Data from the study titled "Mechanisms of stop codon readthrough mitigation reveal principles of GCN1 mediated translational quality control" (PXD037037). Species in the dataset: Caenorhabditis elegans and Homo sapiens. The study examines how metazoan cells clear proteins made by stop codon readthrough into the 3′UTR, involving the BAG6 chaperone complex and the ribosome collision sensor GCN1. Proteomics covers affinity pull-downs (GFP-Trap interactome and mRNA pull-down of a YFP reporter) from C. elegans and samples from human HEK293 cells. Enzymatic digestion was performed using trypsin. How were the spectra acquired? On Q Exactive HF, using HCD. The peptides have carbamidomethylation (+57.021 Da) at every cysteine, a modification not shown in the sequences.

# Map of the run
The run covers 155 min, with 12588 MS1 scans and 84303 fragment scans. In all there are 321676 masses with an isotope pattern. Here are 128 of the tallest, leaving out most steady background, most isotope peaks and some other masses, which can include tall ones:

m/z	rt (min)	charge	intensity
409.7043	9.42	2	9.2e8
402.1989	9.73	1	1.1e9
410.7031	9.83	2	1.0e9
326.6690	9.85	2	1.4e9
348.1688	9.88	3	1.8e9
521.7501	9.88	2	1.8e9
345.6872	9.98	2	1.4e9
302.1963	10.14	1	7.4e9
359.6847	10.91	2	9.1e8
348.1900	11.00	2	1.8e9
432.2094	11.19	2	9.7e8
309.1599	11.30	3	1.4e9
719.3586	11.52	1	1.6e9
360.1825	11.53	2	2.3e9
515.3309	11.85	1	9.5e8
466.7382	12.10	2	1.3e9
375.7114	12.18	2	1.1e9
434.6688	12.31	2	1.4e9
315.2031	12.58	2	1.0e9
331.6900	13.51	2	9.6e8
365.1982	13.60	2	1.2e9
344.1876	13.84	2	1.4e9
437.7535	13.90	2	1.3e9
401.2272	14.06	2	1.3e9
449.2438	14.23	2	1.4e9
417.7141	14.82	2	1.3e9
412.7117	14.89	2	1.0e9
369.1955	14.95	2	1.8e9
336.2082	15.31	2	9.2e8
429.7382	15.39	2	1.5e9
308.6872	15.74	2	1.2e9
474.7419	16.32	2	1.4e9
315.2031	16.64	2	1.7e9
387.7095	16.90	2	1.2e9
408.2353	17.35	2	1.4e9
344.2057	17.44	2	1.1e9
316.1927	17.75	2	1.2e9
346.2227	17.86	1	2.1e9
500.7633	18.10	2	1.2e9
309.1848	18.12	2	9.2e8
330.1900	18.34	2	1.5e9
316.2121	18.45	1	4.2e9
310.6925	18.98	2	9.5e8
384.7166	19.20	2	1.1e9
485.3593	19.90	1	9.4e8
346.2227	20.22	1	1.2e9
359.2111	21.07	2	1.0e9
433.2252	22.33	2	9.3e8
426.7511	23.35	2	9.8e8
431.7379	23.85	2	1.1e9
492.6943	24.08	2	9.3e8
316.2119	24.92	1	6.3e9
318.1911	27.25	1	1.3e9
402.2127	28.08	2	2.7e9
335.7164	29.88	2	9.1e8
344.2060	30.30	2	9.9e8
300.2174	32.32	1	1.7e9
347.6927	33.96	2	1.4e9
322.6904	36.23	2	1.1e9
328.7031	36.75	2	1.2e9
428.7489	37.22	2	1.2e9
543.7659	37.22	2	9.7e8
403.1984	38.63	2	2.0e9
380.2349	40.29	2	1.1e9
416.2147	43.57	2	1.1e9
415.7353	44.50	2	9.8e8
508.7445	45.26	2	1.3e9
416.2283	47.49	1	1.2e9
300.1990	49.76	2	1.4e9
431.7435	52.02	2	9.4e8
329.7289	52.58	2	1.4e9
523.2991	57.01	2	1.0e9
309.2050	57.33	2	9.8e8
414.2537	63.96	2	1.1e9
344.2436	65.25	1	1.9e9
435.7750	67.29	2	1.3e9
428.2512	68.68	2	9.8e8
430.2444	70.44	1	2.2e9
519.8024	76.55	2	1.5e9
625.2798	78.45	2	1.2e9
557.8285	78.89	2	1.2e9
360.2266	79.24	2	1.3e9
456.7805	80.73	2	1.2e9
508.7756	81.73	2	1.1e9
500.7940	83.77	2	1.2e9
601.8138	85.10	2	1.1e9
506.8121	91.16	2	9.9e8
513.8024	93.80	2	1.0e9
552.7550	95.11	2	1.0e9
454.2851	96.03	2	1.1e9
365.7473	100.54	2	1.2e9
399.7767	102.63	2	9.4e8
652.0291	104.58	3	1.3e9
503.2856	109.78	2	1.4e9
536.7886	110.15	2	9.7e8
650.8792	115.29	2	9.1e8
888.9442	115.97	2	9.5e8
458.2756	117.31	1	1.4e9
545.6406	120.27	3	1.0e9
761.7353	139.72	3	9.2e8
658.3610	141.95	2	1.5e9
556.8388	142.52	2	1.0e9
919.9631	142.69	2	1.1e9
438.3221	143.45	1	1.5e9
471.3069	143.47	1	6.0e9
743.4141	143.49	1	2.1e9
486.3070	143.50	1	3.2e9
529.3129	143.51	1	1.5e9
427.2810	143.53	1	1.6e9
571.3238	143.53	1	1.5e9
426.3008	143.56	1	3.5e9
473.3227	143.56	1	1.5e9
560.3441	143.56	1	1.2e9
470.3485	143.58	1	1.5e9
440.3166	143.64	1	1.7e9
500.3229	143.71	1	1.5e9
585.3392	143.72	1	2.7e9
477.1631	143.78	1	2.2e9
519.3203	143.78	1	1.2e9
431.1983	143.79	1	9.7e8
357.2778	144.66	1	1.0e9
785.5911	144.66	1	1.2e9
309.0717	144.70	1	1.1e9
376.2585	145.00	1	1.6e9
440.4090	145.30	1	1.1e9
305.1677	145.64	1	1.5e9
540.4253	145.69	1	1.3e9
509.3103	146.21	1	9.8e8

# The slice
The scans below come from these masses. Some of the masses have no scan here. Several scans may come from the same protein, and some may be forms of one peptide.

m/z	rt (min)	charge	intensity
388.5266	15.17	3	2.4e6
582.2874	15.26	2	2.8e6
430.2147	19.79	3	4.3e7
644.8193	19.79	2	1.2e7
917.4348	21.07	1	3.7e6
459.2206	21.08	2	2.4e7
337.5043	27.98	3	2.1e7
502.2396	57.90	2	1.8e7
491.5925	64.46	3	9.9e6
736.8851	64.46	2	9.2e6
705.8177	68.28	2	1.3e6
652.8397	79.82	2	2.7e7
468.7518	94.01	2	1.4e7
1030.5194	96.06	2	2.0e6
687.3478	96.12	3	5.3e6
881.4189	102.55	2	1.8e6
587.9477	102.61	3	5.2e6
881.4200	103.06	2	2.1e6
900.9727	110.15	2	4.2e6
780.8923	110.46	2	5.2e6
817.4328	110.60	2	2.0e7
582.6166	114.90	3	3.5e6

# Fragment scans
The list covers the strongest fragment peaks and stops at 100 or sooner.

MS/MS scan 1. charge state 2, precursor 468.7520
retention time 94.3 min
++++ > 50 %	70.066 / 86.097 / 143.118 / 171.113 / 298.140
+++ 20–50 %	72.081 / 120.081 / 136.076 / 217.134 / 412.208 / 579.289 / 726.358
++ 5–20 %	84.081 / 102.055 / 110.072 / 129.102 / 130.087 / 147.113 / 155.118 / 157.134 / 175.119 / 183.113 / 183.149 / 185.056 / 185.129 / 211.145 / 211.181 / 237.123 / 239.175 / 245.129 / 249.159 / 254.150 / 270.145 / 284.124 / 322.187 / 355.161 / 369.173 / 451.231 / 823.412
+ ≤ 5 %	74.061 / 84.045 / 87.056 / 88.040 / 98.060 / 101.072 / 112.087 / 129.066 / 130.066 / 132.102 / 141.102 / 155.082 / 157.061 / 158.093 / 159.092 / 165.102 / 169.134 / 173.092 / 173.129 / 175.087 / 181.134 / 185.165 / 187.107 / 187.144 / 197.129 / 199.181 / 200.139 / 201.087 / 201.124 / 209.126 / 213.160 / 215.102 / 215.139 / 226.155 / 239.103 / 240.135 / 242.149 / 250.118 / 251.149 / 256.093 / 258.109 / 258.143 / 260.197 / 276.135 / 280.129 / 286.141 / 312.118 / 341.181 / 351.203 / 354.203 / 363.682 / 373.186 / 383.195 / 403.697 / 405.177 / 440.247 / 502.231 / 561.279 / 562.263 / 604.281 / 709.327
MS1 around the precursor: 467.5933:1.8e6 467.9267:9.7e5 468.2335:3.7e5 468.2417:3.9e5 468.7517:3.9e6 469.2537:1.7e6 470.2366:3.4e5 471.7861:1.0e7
Interpreted peaks:
| m/z | ion |
|---|---|
| 175.119 | y1 +R |
| 322.187 | y2 +F |
| 451.231 | y3 +E |
| 579.289 | y4 +Q |
| 726.358 | y5 +F |
| 363.682 | y5++ |
| 823.412 | y6 +P |
| 412.208 | y6++ |
| 211.145 | b2 +LP |
| 158.093 | y1-NH3 |
| 561.279 | y4-H2O |
| 562.263 | y4-NH3 |
| 709.327 | y5-NH3 |
| 403.697 | y6-NH3++ |
| 183.149 | a2 |
| 373.186 | internal-PFQ |
| 405.177 | internal-FQE |
| 502.231 | internal-PFQE |
| 70.066 | imm. P |
| 84.045 | imm. E-H2O |
| 86.097 | imm. L/I |
| 101.072 | imm. Q |
| 102.055 | imm. E |
| 112.087 | imm. R-NH3 |
| 120.081 | imm. F |
Call: LPFQEFR
Match probability: 99%

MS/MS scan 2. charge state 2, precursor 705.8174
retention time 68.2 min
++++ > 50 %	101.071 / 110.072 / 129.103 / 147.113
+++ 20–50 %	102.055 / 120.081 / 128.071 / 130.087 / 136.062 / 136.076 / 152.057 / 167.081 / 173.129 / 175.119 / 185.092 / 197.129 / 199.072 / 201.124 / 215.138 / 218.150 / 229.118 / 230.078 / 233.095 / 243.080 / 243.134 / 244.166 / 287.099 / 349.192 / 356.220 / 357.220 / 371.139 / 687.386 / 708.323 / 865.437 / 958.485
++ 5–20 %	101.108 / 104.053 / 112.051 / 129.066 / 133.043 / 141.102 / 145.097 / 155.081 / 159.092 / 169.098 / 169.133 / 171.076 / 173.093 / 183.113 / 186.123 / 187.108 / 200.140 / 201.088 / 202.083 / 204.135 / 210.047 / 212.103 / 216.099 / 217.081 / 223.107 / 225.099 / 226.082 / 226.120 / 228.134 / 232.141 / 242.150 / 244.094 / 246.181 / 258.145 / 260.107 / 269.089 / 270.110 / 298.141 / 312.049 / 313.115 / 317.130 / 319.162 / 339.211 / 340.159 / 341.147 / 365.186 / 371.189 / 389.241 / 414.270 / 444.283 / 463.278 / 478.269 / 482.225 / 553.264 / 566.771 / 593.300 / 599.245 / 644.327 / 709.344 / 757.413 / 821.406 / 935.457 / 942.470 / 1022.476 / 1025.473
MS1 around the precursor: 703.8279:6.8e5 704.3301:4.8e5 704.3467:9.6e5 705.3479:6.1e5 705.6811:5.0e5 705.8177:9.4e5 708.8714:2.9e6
Interpreted peaks:
| m/z | ion |
|---|---|
| 147.113 | y1 +K |
| 218.150 | y2 +A |
| 365.186 | y3 +M[+15.9949] |
| 478.269 | y4 +L |
| 593.300 | y5 +D |
| 708.323 | y6 +D |
| 821.406 | y7 +L |
| 935.457 | y8 +N |
| 1022.476 | y9 +S |
| 129.103 | y1-H2O |
| 130.087 | y1-NH3 |
| 200.140 | y2-H2O |
| 201.124 | y2-NH3 |
| 414.270 | y4-CH4SO |
| 644.327 | y6-CH4SO |
| 757.413 | y7-CH4SO |
| 958.485 | y9-CH4SO |
| 566.771 | y10-H2O++ |
| 243.080 | b2-H2O |
| 371.139 | b3-H2O |
| 102.055 | a1 |
| 233.095 | a2 |
| 101.071 | imm. Q |
| 101.108 | imm. K |
| 104.053 | imm. M |
Call: EMQSNLDDLM[+15.9949]AK
Match probability: 99%

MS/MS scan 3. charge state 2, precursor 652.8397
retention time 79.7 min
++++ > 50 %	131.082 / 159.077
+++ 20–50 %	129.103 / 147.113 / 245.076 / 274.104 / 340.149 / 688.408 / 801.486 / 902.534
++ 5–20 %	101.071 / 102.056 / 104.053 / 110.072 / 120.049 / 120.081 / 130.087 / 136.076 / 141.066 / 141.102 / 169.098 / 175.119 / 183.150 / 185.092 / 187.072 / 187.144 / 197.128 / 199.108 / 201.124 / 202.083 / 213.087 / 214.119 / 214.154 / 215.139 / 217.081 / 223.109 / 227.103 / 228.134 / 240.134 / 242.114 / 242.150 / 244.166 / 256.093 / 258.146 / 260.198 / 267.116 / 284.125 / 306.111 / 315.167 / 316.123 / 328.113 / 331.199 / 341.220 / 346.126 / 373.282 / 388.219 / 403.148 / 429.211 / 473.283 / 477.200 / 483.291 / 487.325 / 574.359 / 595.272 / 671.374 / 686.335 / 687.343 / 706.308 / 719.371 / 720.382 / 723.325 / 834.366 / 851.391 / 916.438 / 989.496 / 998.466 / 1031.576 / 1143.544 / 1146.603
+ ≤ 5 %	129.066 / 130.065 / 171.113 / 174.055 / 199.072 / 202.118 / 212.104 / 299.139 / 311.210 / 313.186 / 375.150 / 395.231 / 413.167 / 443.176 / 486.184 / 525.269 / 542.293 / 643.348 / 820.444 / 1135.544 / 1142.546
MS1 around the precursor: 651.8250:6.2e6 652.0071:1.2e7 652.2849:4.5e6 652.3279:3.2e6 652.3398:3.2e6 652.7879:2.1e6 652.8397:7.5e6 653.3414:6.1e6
Interpreted peaks:
| m/z | ion |
|---|---|
| 147.113 | y1 +K |
| 260.198 | y2 +L |
| 373.282 | y3 +L |
| 487.325 | y4 +N |
| 574.359 | y5 +S |
| 801.486 | y7 +LN |
| 902.534 | y8 +T |
| 1031.576 | y9 +E |
| 1146.603 | y10 +D |
| 159.077 | b2 +SA |
| 274.104 | b3 +D |
| 403.148 | b4 +E |
| 129.103 | y1-H2O |
| 130.087 | y1-NH3 |
| 671.374 | y6-NH3 |
| 141.066 | b2-H2O |
| 256.093 | b3-H2O |
| 486.184 | b5-H2O |
| 131.082 | a2 |
| 375.150 | a4 |
| 315.167 | internal-LNS |
| 316.123 | internal-NSN |
| 328.113 | internal-DET-H2O |
| 346.126 | internal-DET |
| 429.211 | internal-LNSN |
| 102.056 | imm. E |
Call: SADETLNSNLLK
Match probability: 99%
Another precursor seems to contribute: QIVAAVASAPETQPEESPK (3+), giving b2 242.150, y2 244.166, y3 331.199, b3 341.220, b5 483.291, y6 686.335

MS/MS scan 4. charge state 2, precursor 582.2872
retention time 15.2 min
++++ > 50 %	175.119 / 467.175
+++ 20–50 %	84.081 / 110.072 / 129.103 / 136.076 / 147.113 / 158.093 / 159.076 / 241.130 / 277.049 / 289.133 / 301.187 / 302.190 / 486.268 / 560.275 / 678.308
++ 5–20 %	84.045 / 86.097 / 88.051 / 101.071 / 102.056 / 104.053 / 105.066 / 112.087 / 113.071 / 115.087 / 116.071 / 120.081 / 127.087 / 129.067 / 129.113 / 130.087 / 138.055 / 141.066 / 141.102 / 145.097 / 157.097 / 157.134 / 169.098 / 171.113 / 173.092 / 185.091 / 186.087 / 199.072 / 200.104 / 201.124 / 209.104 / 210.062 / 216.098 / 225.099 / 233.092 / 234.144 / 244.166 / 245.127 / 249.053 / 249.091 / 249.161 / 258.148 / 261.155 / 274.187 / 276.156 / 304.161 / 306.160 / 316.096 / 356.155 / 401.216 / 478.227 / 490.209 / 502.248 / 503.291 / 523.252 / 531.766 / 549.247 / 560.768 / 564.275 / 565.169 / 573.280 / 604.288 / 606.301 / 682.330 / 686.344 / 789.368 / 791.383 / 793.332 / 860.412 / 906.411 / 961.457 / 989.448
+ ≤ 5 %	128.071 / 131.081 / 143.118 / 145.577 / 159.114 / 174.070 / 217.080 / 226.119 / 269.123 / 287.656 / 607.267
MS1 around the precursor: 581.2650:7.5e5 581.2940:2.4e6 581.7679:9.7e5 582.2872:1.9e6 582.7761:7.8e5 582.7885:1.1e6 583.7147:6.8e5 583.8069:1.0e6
Interpreted peaks:
| m/z | ion |
|---|---|
| 175.119 | y1 +R |
| 304.161 | y2 +E |
| 478.227 | y4 +SS |
| 607.267 | y5 +E |
| 678.308 | y6 +A |
| 793.332 | y7 +D |
| 906.411 | y8 +L |
| 531.766 | y9++ +R |
| 486.268 | b4 |
| 686.344 | b6 +AE |
| 860.412 | b8 +SS |
| 989.448 | b9 +E |
| 158.093 | y1-NH3 |
| 523.252 | y9-NH3++ |
| 241.130 | b2-NH3 |
| 961.457 | a9 |
| 573.280 | parent-H2O++ |
| 84.045 | imm. E-H2O |
| 86.097 | imm. L/I |
| 102.056 | imm. E |
| 112.087 | imm. R-NH3 |
| 129.113 | imm. R |
Call: TRLDAESSER
Match probability: 99%

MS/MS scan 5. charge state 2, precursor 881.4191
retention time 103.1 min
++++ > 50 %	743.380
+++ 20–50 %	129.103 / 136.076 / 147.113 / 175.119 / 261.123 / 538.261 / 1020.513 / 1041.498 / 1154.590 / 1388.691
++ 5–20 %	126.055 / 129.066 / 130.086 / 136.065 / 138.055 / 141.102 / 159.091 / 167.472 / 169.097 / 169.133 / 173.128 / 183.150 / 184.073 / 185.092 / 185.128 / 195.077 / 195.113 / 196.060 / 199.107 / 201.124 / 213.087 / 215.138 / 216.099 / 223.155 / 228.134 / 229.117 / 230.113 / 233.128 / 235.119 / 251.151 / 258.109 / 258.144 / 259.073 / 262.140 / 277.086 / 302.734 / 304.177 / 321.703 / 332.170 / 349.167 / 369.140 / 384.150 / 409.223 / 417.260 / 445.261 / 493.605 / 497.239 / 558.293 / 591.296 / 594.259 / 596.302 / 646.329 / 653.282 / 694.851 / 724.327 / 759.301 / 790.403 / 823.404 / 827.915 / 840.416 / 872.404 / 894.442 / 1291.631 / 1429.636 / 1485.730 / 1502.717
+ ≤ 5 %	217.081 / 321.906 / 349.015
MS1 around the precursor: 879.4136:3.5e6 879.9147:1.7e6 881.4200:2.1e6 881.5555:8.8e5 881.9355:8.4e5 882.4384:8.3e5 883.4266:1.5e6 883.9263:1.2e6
Interpreted peaks:
| m/z | ion |
|---|---|
| 175.119 | y1 +R |
| 409.223 | y3 +AY |
| 538.261 | y4 +E |
| 653.282 | y5 +D |
| 724.327 | y6 +A |
| 823.404 | y7 +V |
| 894.442 | y8 +A |
| 1041.498 | y9 +F |
| 1154.590 | y10 +I |
| 1291.631 | y11 +H |
| 646.329 | y11++ |
| 1388.691 | y12 +P |
| 694.851 | y12++ |
| 1485.730 | y13 +P |
| 743.380 | y13++ |
| 277.086 | b2 +EM[+15.9949] |
| 213.087 | b2-CH4SO |
| 259.073 | b2-H2O |
| 1020.513 | b9-H2O |
| 872.404 | parent-H2O++ |
| 195.113 | internal-PP |
| 223.155 | internal-HI-CO |
| 235.119 | internal-PH |
| 251.151 | internal-HI |
| 332.170 | internal-PPH |
| 136.076 | imm. Y |
Call: EM[+15.9949]PPHIFAVADEAYR
Match probability: 99%

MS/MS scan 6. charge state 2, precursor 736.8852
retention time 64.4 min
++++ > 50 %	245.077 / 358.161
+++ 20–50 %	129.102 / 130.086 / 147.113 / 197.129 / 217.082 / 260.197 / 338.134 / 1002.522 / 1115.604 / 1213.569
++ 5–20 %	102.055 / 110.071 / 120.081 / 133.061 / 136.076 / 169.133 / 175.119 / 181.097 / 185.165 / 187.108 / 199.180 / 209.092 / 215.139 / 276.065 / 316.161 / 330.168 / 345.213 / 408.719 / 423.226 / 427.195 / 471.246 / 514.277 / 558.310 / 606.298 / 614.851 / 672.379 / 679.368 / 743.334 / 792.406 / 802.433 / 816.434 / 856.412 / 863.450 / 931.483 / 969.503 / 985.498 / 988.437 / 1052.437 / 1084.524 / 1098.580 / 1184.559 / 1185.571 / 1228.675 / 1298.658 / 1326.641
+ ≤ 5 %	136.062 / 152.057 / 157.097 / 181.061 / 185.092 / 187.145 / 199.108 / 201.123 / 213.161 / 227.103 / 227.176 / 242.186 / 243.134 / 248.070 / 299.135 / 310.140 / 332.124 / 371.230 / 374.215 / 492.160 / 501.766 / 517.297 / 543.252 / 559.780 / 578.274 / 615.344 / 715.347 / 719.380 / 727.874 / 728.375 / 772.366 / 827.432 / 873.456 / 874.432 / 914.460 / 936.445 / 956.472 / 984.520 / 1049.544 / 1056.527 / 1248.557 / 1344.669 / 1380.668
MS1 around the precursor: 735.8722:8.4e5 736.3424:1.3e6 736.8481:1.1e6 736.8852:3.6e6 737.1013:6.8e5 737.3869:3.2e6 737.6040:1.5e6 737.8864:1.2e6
Interpreted peaks:
| m/z | ion |
|---|---|
| 147.113 | y1 +K |
| 260.197 | y2 +L |
| 517.297 | y4 +QE |
| 802.433 | y6 +RE |
| 931.483 | y7 +E |
| 1002.522 | y8 +A |
| 501.766 | y8++ |
| 1115.604 | y9 +I |
| 558.310 | y9++ |
| 1228.675 | y10 +L |
| 614.851 | y10++ |
| 679.368 | y11++ +E |
| 245.077 | b2 +DE |
| 358.161 | b3 +L |
| 471.246 | b4 +I |
| 827.432 | b7 +AER |
| 956.472 | b8 +E |
| 1084.524 | b9 +Q |
| 1213.569 | b10 +E |
| 1326.641 | b11 +L |
| 129.102 | y1-H2O |
| 130.086 | y1-NH3 |
| 242.186 | y2-H2O |
| 371.230 | y3-H2O |
| 914.460 | y7-NH3 |
| 984.520 | y8-H2O |
| 985.498 | y8-NH3 |
| 1098.580 | y9-NH3 |
| 217.082 | a2 |
| 330.168 | a3 |
| 1056.527 | a9 |
| 1185.571 | a10 |
| 1298.658 | a11 |
| 727.874 | parent-H2O++ |
| 728.375 | parent-NH3++ |
| 199.180 | internal-LI-CO |
| 215.139 | internal-EL-CO |
| 227.176 | internal-LI |
| 243.134 | internal-EL |
| 543.252 | internal-EREQ |
| 102.055 | imm. E |
Call: DELIAEREQELK
Match probability: 99%

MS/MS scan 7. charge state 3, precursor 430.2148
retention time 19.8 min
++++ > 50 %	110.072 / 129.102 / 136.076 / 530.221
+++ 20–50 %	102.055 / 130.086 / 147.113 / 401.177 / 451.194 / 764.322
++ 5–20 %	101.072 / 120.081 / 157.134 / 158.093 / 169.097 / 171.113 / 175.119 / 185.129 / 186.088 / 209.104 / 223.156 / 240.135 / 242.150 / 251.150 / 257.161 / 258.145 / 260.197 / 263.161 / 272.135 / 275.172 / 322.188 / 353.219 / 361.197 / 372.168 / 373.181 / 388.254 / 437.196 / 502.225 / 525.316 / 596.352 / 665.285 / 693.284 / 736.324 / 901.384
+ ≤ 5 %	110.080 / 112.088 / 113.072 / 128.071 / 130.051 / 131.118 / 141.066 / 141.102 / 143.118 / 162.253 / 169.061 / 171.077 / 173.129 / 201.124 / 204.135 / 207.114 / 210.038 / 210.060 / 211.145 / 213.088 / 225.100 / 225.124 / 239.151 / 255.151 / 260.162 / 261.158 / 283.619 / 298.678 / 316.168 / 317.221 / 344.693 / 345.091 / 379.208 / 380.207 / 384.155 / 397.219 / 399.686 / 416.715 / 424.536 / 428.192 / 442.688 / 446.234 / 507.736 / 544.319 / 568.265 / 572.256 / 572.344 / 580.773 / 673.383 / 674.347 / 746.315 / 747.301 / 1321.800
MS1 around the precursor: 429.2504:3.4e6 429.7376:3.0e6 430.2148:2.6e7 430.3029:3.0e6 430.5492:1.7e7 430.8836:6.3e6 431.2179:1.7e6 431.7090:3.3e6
Interpreted peaks:
| m/z | ion |
|---|---|
| 147.113 | y1 +K |
| 275.172 | y2 +Q |
| 388.254 | y3 +L |
| 525.316 | y4 +H |
| 263.161 | y4++ |
| 596.352 | y5 +A |
| 298.678 | y5++ |
| 272.135 | b2 +RD |
| 401.177 | b3 +E |
| 530.221 | b4 +E |
| 693.284 | b5 +Y |
| 764.322 | b6 +A |
| 901.384 | b7 +H |
| 451.194 | b7++ |
| 507.736 | b8++ +L |
| 129.102 | y1-H2O |
| 130.086 | y1-NH3 |
| 257.161 | y2-H2O |
| 258.145 | y2-NH3 |
| 384.155 | b3-NH3 |
| 746.315 | b6-H2O |
| 747.301 | b6-NH3 |
| 373.181 | a3 |
| 502.225 | a4 |
| 665.285 | a5 |
| 736.324 | a6 |
| 424.536 | parent-NH3+++ |
| 209.104 | internal-AH |
| 223.156 | internal-HL-CO |
| 242.150 | internal-LQ |
| 251.150 | internal-HL |
| 322.188 | internal-AHL |
| 372.168 | internal-YAH |
| 379.208 | internal-HLQ |
| 101.072 | imm. Q |
| 102.055 | imm. E |
| 110.072 | imm. H |
| 112.088 | imm. R-NH3 |
| 136.076 | imm. Y |
Call: RDEEYAHLQK
Match probability: 99%

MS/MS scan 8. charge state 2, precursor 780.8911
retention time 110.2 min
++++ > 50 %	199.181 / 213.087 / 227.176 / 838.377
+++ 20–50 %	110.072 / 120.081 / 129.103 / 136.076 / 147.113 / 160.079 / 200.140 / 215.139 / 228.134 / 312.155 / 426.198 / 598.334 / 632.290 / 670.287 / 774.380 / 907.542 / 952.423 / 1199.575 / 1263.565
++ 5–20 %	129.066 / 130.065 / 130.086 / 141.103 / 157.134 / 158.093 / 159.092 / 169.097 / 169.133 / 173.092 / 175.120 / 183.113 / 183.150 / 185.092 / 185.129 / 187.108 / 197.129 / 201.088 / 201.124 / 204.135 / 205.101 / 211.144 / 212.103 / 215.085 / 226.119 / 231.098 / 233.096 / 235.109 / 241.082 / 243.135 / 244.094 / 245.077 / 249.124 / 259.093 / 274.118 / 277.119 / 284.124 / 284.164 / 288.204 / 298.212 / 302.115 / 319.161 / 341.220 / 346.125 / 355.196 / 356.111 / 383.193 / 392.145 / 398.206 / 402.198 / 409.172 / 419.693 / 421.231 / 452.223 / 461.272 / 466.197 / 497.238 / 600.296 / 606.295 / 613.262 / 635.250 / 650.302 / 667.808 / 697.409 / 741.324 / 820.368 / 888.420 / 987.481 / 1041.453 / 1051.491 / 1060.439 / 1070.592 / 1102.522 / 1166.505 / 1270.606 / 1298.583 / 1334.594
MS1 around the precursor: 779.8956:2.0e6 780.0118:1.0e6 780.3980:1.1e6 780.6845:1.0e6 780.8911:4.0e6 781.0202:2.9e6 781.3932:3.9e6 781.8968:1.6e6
Interpreted peaks:
| m/z | ion |
|---|---|
| 147.113 | y1 +K |
| 204.135 | y2 +G |
| 319.161 | y3 +D |
| 466.197 | y4 +M[+15.9949] |
| 613.262 | y5 +F |
| 670.287 | y6 +G |
| 741.324 | y7 +A |
| 838.377 | y8 +P |
| 419.693 | y8++ |
| 952.423 | y9 +N |
| 1051.491 | y10 +V |
| 1166.505 | y11 +D |
| 1263.565 | y12 +P |
| 632.290 | y12++ |
| 1334.594 | y13 +A |
| 667.808 | y13++ |
| 227.176 | b2 +LL |
| 298.212 | b3 +A |
| 129.103 | y1-H2O |
| 130.086 | y1-NH3 |
| 187.108 | y2-NH3 |
| 402.198 | y4-CH4SO |
| 774.380 | y8-CH4SO |
| 820.368 | y8-H2O |
| 888.420 | y9-CH4SO |
| 1102.522 | y11-CH4SO |
| 1199.575 | y12-CH4SO |
| 1270.606 | y13-CH4SO |
| 199.181 | a2 |
| 226.119 | internal-PAG |
| 284.124 | internal-APD |
| 312.155 | internal-PDV |
| 383.193 | internal-APDV |
| 426.198 | internal-PDVN |
| 635.250 | internal-PAGFM[+15.9949]D |
| 120.081 | imm. F |
Call: LLAPDVNPAGFM[+15.9949]DGK
Match probability: 99%

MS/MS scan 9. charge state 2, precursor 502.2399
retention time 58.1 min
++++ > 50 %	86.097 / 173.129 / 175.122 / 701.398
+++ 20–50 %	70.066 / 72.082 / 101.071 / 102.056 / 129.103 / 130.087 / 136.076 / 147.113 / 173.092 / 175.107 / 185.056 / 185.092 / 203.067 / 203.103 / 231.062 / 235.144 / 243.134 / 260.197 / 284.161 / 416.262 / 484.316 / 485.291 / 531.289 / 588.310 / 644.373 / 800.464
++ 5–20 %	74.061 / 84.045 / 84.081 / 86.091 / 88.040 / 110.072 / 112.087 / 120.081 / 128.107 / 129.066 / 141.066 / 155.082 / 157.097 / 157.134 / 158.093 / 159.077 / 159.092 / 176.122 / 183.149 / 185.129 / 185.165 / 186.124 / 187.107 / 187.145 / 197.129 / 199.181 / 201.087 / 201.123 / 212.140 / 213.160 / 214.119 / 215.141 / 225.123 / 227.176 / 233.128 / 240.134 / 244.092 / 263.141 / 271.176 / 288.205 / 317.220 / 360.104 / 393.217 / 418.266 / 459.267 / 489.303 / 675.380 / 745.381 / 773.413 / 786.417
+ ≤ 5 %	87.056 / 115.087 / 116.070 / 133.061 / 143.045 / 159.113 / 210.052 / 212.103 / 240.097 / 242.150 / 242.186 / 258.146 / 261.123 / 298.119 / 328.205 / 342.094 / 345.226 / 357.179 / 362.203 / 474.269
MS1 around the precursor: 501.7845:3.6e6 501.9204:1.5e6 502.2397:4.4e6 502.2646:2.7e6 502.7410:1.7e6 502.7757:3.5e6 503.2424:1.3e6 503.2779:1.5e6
Interpreted peaks:
| m/z | ion |
|---|---|
| 175.122 | y1 +R |
| 288.205 | y2 +L |
| 416.262 | y3 +Q |
| 531.289 | y4 +D |
| 644.373 | y5 +I |
| 773.413 | y6 +E |
| 231.062 | b2 +DD |
| 360.104 | b3 +E |
| 158.093 | y1-NH3 |
| 271.176 | y2-NH3 |
| 342.094 | b3-H2O |
| 88.040 | a1 |
| 203.067 | a2 |
| 357.179 | internal-IDQ |
| 84.045 | imm. E-H2O |
| 86.097 | imm. L/I |
| 101.071 | imm. Q |
| 102.056 | imm. E |
| 112.087 | imm. R-NH3 |
Call: DDEIDQLR
Match probability: 99%
Another precursor seems to contribute: TTVLENGLR (2+), giving b2 203.103, y3 345.226, y4 459.267, y5 588.310, y6 701.398, y7 800.464

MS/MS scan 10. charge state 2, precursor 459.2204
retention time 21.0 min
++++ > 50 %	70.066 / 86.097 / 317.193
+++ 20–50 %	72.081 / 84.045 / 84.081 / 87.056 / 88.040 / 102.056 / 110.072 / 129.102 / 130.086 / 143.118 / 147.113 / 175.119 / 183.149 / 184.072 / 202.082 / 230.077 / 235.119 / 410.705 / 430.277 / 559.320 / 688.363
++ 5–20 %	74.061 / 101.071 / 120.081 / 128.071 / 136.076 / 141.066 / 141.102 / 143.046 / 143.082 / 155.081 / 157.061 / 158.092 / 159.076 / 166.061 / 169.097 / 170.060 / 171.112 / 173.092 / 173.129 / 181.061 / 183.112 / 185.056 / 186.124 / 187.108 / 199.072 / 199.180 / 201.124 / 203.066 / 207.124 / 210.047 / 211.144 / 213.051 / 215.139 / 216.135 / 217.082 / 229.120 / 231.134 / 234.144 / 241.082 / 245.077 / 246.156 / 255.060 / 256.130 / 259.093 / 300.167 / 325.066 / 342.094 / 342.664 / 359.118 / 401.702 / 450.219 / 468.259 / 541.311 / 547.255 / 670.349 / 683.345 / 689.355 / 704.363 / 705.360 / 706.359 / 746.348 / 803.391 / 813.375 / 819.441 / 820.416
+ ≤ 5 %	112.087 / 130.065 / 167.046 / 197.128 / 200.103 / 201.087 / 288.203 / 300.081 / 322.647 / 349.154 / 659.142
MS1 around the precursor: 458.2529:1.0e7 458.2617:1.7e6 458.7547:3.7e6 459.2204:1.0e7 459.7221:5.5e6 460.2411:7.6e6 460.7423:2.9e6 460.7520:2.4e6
Interpreted peaks:
| m/z | ion |
|---|---|
| 175.119 | y1 +R |
| 246.156 | y2 +A |
| 317.193 | y3 +A |
| 430.277 | y4 +L |
| 559.320 | y5 +E |
| 688.363 | y6 +E |
| 803.391 | y7 +D |
| 230.077 | b2 +ND |
| 359.118 | b3 +E |
| 158.092 | y1-NH3 |
| 300.167 | y3-NH3 |
| 541.311 | y5-H2O |
| 670.349 | y6-H2O |
| 213.051 | b2-NH3 |
| 342.094 | b3-NH3 |
| 87.056 | a1 |
| 202.082 | a2 |
| 450.219 | parent-H2O++ |
| 84.045 | imm. E-H2O |
| 86.097 | imm. L/I |
| 88.040 | imm. D |
| 102.056 | imm. E |
| 112.087 | imm. R-NH3 |
Call: NDEELAAR
Match probability: 99%

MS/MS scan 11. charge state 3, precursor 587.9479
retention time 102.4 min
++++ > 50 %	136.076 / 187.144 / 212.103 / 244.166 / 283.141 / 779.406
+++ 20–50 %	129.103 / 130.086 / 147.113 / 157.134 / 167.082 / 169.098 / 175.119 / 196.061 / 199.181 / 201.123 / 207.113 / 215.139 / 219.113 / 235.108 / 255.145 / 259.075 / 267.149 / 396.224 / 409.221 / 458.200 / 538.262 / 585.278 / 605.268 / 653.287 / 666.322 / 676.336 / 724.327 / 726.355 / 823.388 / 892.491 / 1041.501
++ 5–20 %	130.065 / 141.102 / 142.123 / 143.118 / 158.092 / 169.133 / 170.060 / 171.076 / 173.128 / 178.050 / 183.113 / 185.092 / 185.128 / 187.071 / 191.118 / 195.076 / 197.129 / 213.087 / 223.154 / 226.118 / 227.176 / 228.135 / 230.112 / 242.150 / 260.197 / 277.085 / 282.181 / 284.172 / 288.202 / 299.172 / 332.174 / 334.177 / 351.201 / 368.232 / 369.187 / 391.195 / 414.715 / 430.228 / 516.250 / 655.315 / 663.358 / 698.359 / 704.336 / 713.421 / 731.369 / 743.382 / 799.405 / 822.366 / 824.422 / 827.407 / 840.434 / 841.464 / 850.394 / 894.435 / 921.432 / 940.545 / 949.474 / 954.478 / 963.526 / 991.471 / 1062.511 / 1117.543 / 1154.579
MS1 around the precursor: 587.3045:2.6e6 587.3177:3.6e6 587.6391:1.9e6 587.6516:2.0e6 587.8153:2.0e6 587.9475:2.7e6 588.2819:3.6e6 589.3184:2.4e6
Same neutral mass as scan 5, in a different charge state. Recurring here: scan 5's y4, y5, y6, y7, y8, y9, y10 and y13++.
Interpreted peaks:
| m/z | ion |
|---|---|
| 175.119 | y1 +R |
| 409.221 | y3 +AY |
| 538.262 | y4 +E |
| 653.287 | y5 +D |
| 724.327 | y6 +A |
| 823.388 | y7 +V |
| 894.435 | y8 +A |
| 1041.501 | y9 +F |
| 1154.579 | y10 +I |
| 743.382 | y13++ +PPH |
| 277.085 | b2 +EM[+15.9949] |
| 158.092 | y1-NH3 |
| 213.087 | b2-CH4SO |
| 259.075 | b2-H2O |
| 850.394 | b7-H2O |
| 921.432 | b8-H2O |
| 136.076 | imm. Y |
Call: EM[+15.9949]PPHIFAVADEAYR
Match probability: 99%

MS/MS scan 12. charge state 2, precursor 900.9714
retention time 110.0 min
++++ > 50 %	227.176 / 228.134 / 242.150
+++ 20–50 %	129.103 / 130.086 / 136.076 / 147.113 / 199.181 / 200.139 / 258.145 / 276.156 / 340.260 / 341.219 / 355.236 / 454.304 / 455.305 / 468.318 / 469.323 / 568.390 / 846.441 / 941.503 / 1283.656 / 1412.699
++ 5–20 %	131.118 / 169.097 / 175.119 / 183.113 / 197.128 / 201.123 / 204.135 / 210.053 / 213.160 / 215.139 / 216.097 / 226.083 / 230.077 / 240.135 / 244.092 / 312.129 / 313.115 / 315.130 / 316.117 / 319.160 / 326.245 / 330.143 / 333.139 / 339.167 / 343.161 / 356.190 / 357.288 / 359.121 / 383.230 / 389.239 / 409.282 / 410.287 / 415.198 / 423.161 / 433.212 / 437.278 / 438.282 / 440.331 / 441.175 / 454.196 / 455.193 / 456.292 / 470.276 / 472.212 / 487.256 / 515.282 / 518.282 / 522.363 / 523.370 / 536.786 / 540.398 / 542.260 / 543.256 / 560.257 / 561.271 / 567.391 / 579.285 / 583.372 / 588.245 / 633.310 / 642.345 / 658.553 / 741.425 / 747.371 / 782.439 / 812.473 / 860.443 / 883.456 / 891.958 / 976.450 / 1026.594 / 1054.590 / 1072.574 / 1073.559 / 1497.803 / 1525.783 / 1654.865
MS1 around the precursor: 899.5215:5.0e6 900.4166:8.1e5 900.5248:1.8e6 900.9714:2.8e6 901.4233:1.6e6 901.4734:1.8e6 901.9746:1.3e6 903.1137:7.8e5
Interpreted peaks:
| m/z | ion |
|---|---|
| 147.113 | y1 +K |
| 276.156 | y2 +E |
| 389.239 | y3 +L |
| 518.282 | y4 +E |
| 633.310 | y5 +D |
| 860.443 | y7 +IN |
| 470.276 | b4 |
| 741.425 | b7 +ATV |
| 812.473 | b8 +A |
| 941.503 | b9 +E |
| 1054.590 | b10 +I |
| 1283.656 | b12 +ND |
| 1412.699 | b13 +E |
| 1525.783 | b14 +L |
| 129.103 | y1-H2O |
| 130.086 | y1-NH3 |
| 258.145 | y2-H2O |
| 1026.594 | a10 |
| 891.958 | parent-H2O++ |
| 343.161 | internal-IND |
| 359.121 | internal-NDE |
Call: ARLEATVAEINDELEK
Match probability: 99%

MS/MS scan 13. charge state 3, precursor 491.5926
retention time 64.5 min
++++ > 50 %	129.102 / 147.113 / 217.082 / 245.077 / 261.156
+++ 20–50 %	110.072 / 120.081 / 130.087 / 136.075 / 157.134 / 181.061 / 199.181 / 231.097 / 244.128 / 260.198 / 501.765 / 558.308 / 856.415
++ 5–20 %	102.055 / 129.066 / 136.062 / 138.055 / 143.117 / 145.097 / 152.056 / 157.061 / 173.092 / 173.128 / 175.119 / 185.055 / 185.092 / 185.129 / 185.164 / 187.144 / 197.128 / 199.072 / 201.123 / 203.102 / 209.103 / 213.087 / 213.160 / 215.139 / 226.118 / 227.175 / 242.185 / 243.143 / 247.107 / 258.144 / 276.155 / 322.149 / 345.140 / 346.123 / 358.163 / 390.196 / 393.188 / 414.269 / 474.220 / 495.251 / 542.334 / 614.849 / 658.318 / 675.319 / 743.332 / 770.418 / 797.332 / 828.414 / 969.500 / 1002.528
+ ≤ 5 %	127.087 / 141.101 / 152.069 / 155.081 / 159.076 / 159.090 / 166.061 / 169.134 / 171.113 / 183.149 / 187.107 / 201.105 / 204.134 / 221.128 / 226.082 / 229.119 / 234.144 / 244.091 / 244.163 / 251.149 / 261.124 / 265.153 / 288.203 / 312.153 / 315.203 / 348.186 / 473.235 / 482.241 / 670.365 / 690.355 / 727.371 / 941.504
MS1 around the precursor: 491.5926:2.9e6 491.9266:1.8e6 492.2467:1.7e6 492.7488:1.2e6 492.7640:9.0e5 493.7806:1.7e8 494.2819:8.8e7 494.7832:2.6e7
Same neutral mass as scan 6, in a different charge state and at about the same time. The peaks in common include scan 6's b2, b3, y1, y2, y8, y8++, y9++ and y10++.
Interpreted peaks:
| m/z | ion |
|---|---|
| 147.113 | y1 +K |
| 260.198 | y2 +L |
| 1002.528 | y8 |
| 501.765 | y8++ |
| 558.308 | y9++ +I |
| 614.849 | y10++ +L |
| 245.077 | b2 +DE |
| 358.163 | b3 +L |
| 129.102 | y1-H2O |
| 130.087 | y1-NH3 |
| 242.185 | y2-H2O |
| 670.365 | y11-H2O++ |
| 217.082 | a2 |
| 102.055 | imm. E |
Call: DELIAEREQELK
Match probability: 90%

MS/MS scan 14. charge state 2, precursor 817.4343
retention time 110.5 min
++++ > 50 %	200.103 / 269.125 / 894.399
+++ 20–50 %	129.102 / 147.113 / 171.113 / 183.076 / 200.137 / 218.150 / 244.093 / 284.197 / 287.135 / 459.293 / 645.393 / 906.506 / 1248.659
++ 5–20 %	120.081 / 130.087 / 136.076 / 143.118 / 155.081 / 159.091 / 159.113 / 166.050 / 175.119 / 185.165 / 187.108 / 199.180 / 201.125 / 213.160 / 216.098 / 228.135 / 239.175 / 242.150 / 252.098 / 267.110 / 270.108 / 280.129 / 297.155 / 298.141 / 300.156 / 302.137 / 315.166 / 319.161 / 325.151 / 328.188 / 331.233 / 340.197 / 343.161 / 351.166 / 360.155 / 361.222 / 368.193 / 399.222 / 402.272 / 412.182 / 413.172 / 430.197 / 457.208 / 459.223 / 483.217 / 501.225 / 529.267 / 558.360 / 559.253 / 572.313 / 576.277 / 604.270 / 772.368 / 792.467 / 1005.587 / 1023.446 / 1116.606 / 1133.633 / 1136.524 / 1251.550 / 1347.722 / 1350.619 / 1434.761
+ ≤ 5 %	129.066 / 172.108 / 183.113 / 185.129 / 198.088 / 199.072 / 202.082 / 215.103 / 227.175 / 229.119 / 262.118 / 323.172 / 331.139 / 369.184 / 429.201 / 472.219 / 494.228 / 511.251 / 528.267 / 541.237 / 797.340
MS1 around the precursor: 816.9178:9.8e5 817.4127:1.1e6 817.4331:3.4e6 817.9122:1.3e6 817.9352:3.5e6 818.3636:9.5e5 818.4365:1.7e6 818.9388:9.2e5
Interpreted peaks:
| m/z | ion |
|---|---|
| 147.113 | y1 +K |
| 218.150 | y2 +A |
| 331.233 | y3 +I |
| 402.272 | y4 +A |
| 459.293 | y5 +G |
| 558.360 | y6 +V |
| 645.393 | y7 +S |
| 792.467 | y8 +F |
| 906.506 | y9 +N |
| 1133.633 | y11 +QV |
| 1248.659 | y12 +D |
| 1347.722 | y13 +V |
| 1434.761 | y14 +S |
| 200.103 | b2 +AQ |
| 287.135 | b3 +S |
| 129.102 | y1-H2O |
| 130.087 | y1-NH3 |
| 201.125 | y2-NH3 |
| 1116.606 | y11-NH3 |
| 183.076 | b2-NH3 |
| 269.125 | b3-H2O |
| 270.108 | b3-NH3 |
| 368.193 | b4-H2O |
| 483.217 | b5-H2O |
| 172.108 | a2 |
| 129.066 | internal-GA |
| 159.113 | internal-SV-CO |
| 185.129 | internal-AI |
| 187.108 | internal-SV |
| 198.088 | internal-QS-H2O |
| 215.103 | internal-VD |
| 216.098 | internal-QS |
| 228.135 | internal-QV |
| 242.150 | internal-GAI |
| 244.093 | internal-DQ |
| 262.118 | internal-NF |
| 297.155 | internal-QSV-H2O |
| 302.137 | internal-SVD |
| 315.166 | internal-QSV |
| 343.161 | internal-VDQ |
| 430.197 | internal-QSVD |
| 457.208 | internal-DQVN |
| 120.081 | imm. F |
Call: AQSVDQVNFSVGAIAK
Match probability: 99%

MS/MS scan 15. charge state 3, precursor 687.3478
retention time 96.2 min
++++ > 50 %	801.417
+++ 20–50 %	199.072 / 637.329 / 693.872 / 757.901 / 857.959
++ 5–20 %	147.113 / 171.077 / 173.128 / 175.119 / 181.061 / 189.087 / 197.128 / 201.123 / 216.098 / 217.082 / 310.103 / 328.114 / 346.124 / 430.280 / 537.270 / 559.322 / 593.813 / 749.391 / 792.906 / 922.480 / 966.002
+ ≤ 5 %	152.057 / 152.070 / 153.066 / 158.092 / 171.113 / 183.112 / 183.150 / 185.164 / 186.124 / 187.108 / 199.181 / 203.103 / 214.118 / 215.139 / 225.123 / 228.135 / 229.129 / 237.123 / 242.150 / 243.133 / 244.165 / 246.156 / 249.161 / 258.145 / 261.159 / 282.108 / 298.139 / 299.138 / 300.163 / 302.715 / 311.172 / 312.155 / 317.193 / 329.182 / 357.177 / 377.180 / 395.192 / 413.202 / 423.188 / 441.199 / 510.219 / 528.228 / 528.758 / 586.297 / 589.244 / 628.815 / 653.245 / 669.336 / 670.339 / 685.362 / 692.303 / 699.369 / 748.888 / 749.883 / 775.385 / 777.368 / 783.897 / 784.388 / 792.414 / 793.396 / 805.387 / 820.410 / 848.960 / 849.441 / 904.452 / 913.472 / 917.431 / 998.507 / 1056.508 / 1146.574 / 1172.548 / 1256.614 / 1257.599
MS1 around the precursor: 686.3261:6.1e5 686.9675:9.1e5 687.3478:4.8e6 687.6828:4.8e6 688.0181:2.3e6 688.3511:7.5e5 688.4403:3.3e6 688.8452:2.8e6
Against scan 10, the neutral mass is about 1142.60 Da heavier. Shared peaks include scan 10's y1, y2, y3, y4 and y5.
Interpreted peaks:
| m/z | ion |
|---|---|
| 175.119 | y1 +R |
| 246.156 | y2 +A |
| 317.193 | y3 +A |
| 430.280 | y4 +L |
| 559.322 | y5 +E |
| 917.431 | y8 +NDE |
| 537.270 | y9++ +R |
| 593.813 | y10++ +I |
| 637.329 | y11++ +S |
| 693.872 | y12++ +I |
| 757.901 | y13++ +Q |
| 801.417 | y14++ +S |
| 857.959 | y15++ +L |
| 922.480 | y16++ +E |
| 966.002 | y17++ +S |
| 217.082 | b2 +ES |
| 346.124 | b3 +E |
| 158.092 | y1-NH3 |
| 229.129 | y2-NH3 |
| 1056.508 | y9-NH3 |
| 528.758 | y9-NH3++ |
| 1256.614 | y11-NH3 |
| 628.815 | y11-NH3++ |
| 685.362 | y12-NH3++ |
| 748.888 | y13-H2O++ |
| 749.391 | y13-NH3++ |
| 792.414 | y14-H2O++ |
| 792.906 | y14-NH3++ |
| 848.960 | y15-H2O++ |
| 849.441 | y15-NH3++ |
| 913.472 | y16-H2O++ |
| 199.072 | b2-H2O |
| 328.114 | b3-H2O |
| 441.199 | b4-H2O |
| 528.228 | b5-H2O |
| 189.087 | a2 |
| 173.128 | internal-LS-CO |
| 183.112 | internal-LS-H2O |
| 201.123 | internal-LS |
| 215.139 | internal-EL-CO |
| 216.098 | internal-SQ |
| 225.123 | internal-EL-H2O |
| 242.150 | internal-QI |
| 243.133 | internal-EL |
| 311.172 | internal-LSQ-H2O |
| 329.182 | internal-LSQ |
Call: ESELSQISIRNDEELAAR
Match probability: 99%

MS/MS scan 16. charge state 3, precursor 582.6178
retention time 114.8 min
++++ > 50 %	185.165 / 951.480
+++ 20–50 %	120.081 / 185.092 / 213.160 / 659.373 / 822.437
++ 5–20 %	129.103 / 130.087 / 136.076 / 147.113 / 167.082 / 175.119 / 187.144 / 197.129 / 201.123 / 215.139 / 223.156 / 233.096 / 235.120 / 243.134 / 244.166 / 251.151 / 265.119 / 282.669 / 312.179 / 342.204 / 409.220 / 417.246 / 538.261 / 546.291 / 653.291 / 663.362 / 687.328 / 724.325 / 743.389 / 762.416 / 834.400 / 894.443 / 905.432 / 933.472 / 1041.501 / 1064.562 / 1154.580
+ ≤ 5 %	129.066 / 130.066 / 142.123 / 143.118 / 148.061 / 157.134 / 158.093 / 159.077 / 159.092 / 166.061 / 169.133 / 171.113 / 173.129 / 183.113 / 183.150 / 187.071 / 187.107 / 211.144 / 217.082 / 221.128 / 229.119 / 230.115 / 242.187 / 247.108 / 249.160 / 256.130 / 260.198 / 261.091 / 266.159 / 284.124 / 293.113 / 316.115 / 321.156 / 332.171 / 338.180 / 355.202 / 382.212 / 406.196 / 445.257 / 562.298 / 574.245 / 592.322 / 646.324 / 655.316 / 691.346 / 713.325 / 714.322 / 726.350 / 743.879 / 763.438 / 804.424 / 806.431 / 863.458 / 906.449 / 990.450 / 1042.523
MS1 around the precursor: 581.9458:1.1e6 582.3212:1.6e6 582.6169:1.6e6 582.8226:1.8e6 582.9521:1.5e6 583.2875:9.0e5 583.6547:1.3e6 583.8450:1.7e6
Relative to scan 11, this peptide measures about 15.99 Da lighter. Recurring here: scan 11's y1, y3, y4, y5, y6, y8, y9 and y10. Shifted by that mass: scan 11's b2 to 261.091.
Interpreted peaks:
| m/z | ion |
|---|---|
| 175.119 | y1 +R |
| 338.180 | y2 +Y |
| 409.220 | y3 +A |
| 538.261 | y4 +E |
| 653.291 | y5 +D |
| 724.325 | y6 +A |
| 894.443 | y8 +AV |
| 1041.501 | y9 +F |
| 1154.580 | y10 +I |
| 646.324 | y11++ +H |
| 261.091 | b2 +EM |
| 158.093 | y1-NH3 |
| 321.156 | y2-NH3 |
| 574.245 | b5-H2O |
| 687.328 | b6-H2O |
| 834.400 | b7-H2O |
| 905.432 | b8-H2O |
| 233.096 | a2 |
| 316.115 | internal-ADE |
| 332.171 | internal-PPH |
| 445.257 | internal-PPHI |
| 592.322 | internal-PPHIF |
| 663.362 | internal-PPHIFA |
| 120.081 | imm. F |
| 136.076 | imm. Y |
Call: EMPPHIFAVADEAYR
Match probability: 99%

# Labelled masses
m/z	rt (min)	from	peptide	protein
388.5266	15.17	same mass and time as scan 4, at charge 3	TRLDAESSER	nmy-2
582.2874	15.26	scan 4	TRLDAESSER	nmy-2
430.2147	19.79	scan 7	RDEEYAHLQK	nmy-2
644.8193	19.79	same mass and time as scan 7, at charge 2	RDEEYAHLQK	nmy-2
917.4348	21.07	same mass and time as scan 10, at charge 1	NDEELAAR	nmy-2
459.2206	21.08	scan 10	NDEELAAR	nmy-2
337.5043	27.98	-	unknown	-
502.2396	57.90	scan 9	DDEIDQLR	nmy-2
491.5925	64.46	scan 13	DELIAEREQELK	nmy-2
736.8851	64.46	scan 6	DELIAEREQELK	nmy-2
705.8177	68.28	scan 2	EMQSNLDDLM[+15.9949]AK	nmy-2
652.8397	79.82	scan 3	SADETLNSNLLK	nmy-2
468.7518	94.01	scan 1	LPFQEFR	nmy-2
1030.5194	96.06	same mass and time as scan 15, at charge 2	ESELSQISIRNDEELAAR	nmy-2
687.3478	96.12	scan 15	ESELSQISIRNDEELAAR	nmy-2
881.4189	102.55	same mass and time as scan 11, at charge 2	EM[+15.9949]PPHIFAVADEAYR	nmy-2
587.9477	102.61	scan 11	EM[+15.9949]PPHIFAVADEAYR	nmy-2
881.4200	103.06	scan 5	EM[+15.9949]PPHIFAVADEAYR	nmy-2
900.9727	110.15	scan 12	ARLEATVAEINDELEK	nmy-2
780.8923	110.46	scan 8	LLAPDVNPAGFM[+15.9949]DGK	nmy-2
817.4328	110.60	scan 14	AQSVDQVNFSVGAIAK	nmy-2
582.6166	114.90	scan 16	EMPPHIFAVADEAYR	nmy-2

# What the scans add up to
- Scans 1, 2, 3, 4, 5, 6, 7, 8, 9, 10, 11, 12, 13, 14, 15 and 16: 13 peptides of Non-muscle myosin heavy chain II (nmy-2, Q22869). These scans cover residues 8-15, 150-164, 424-439, 728-734, 740-754, 861-872, 904-913, 1040-1055, 1099-1116, 1182-1191, 1280-1291 and 1307-1318 of its 2003 residues.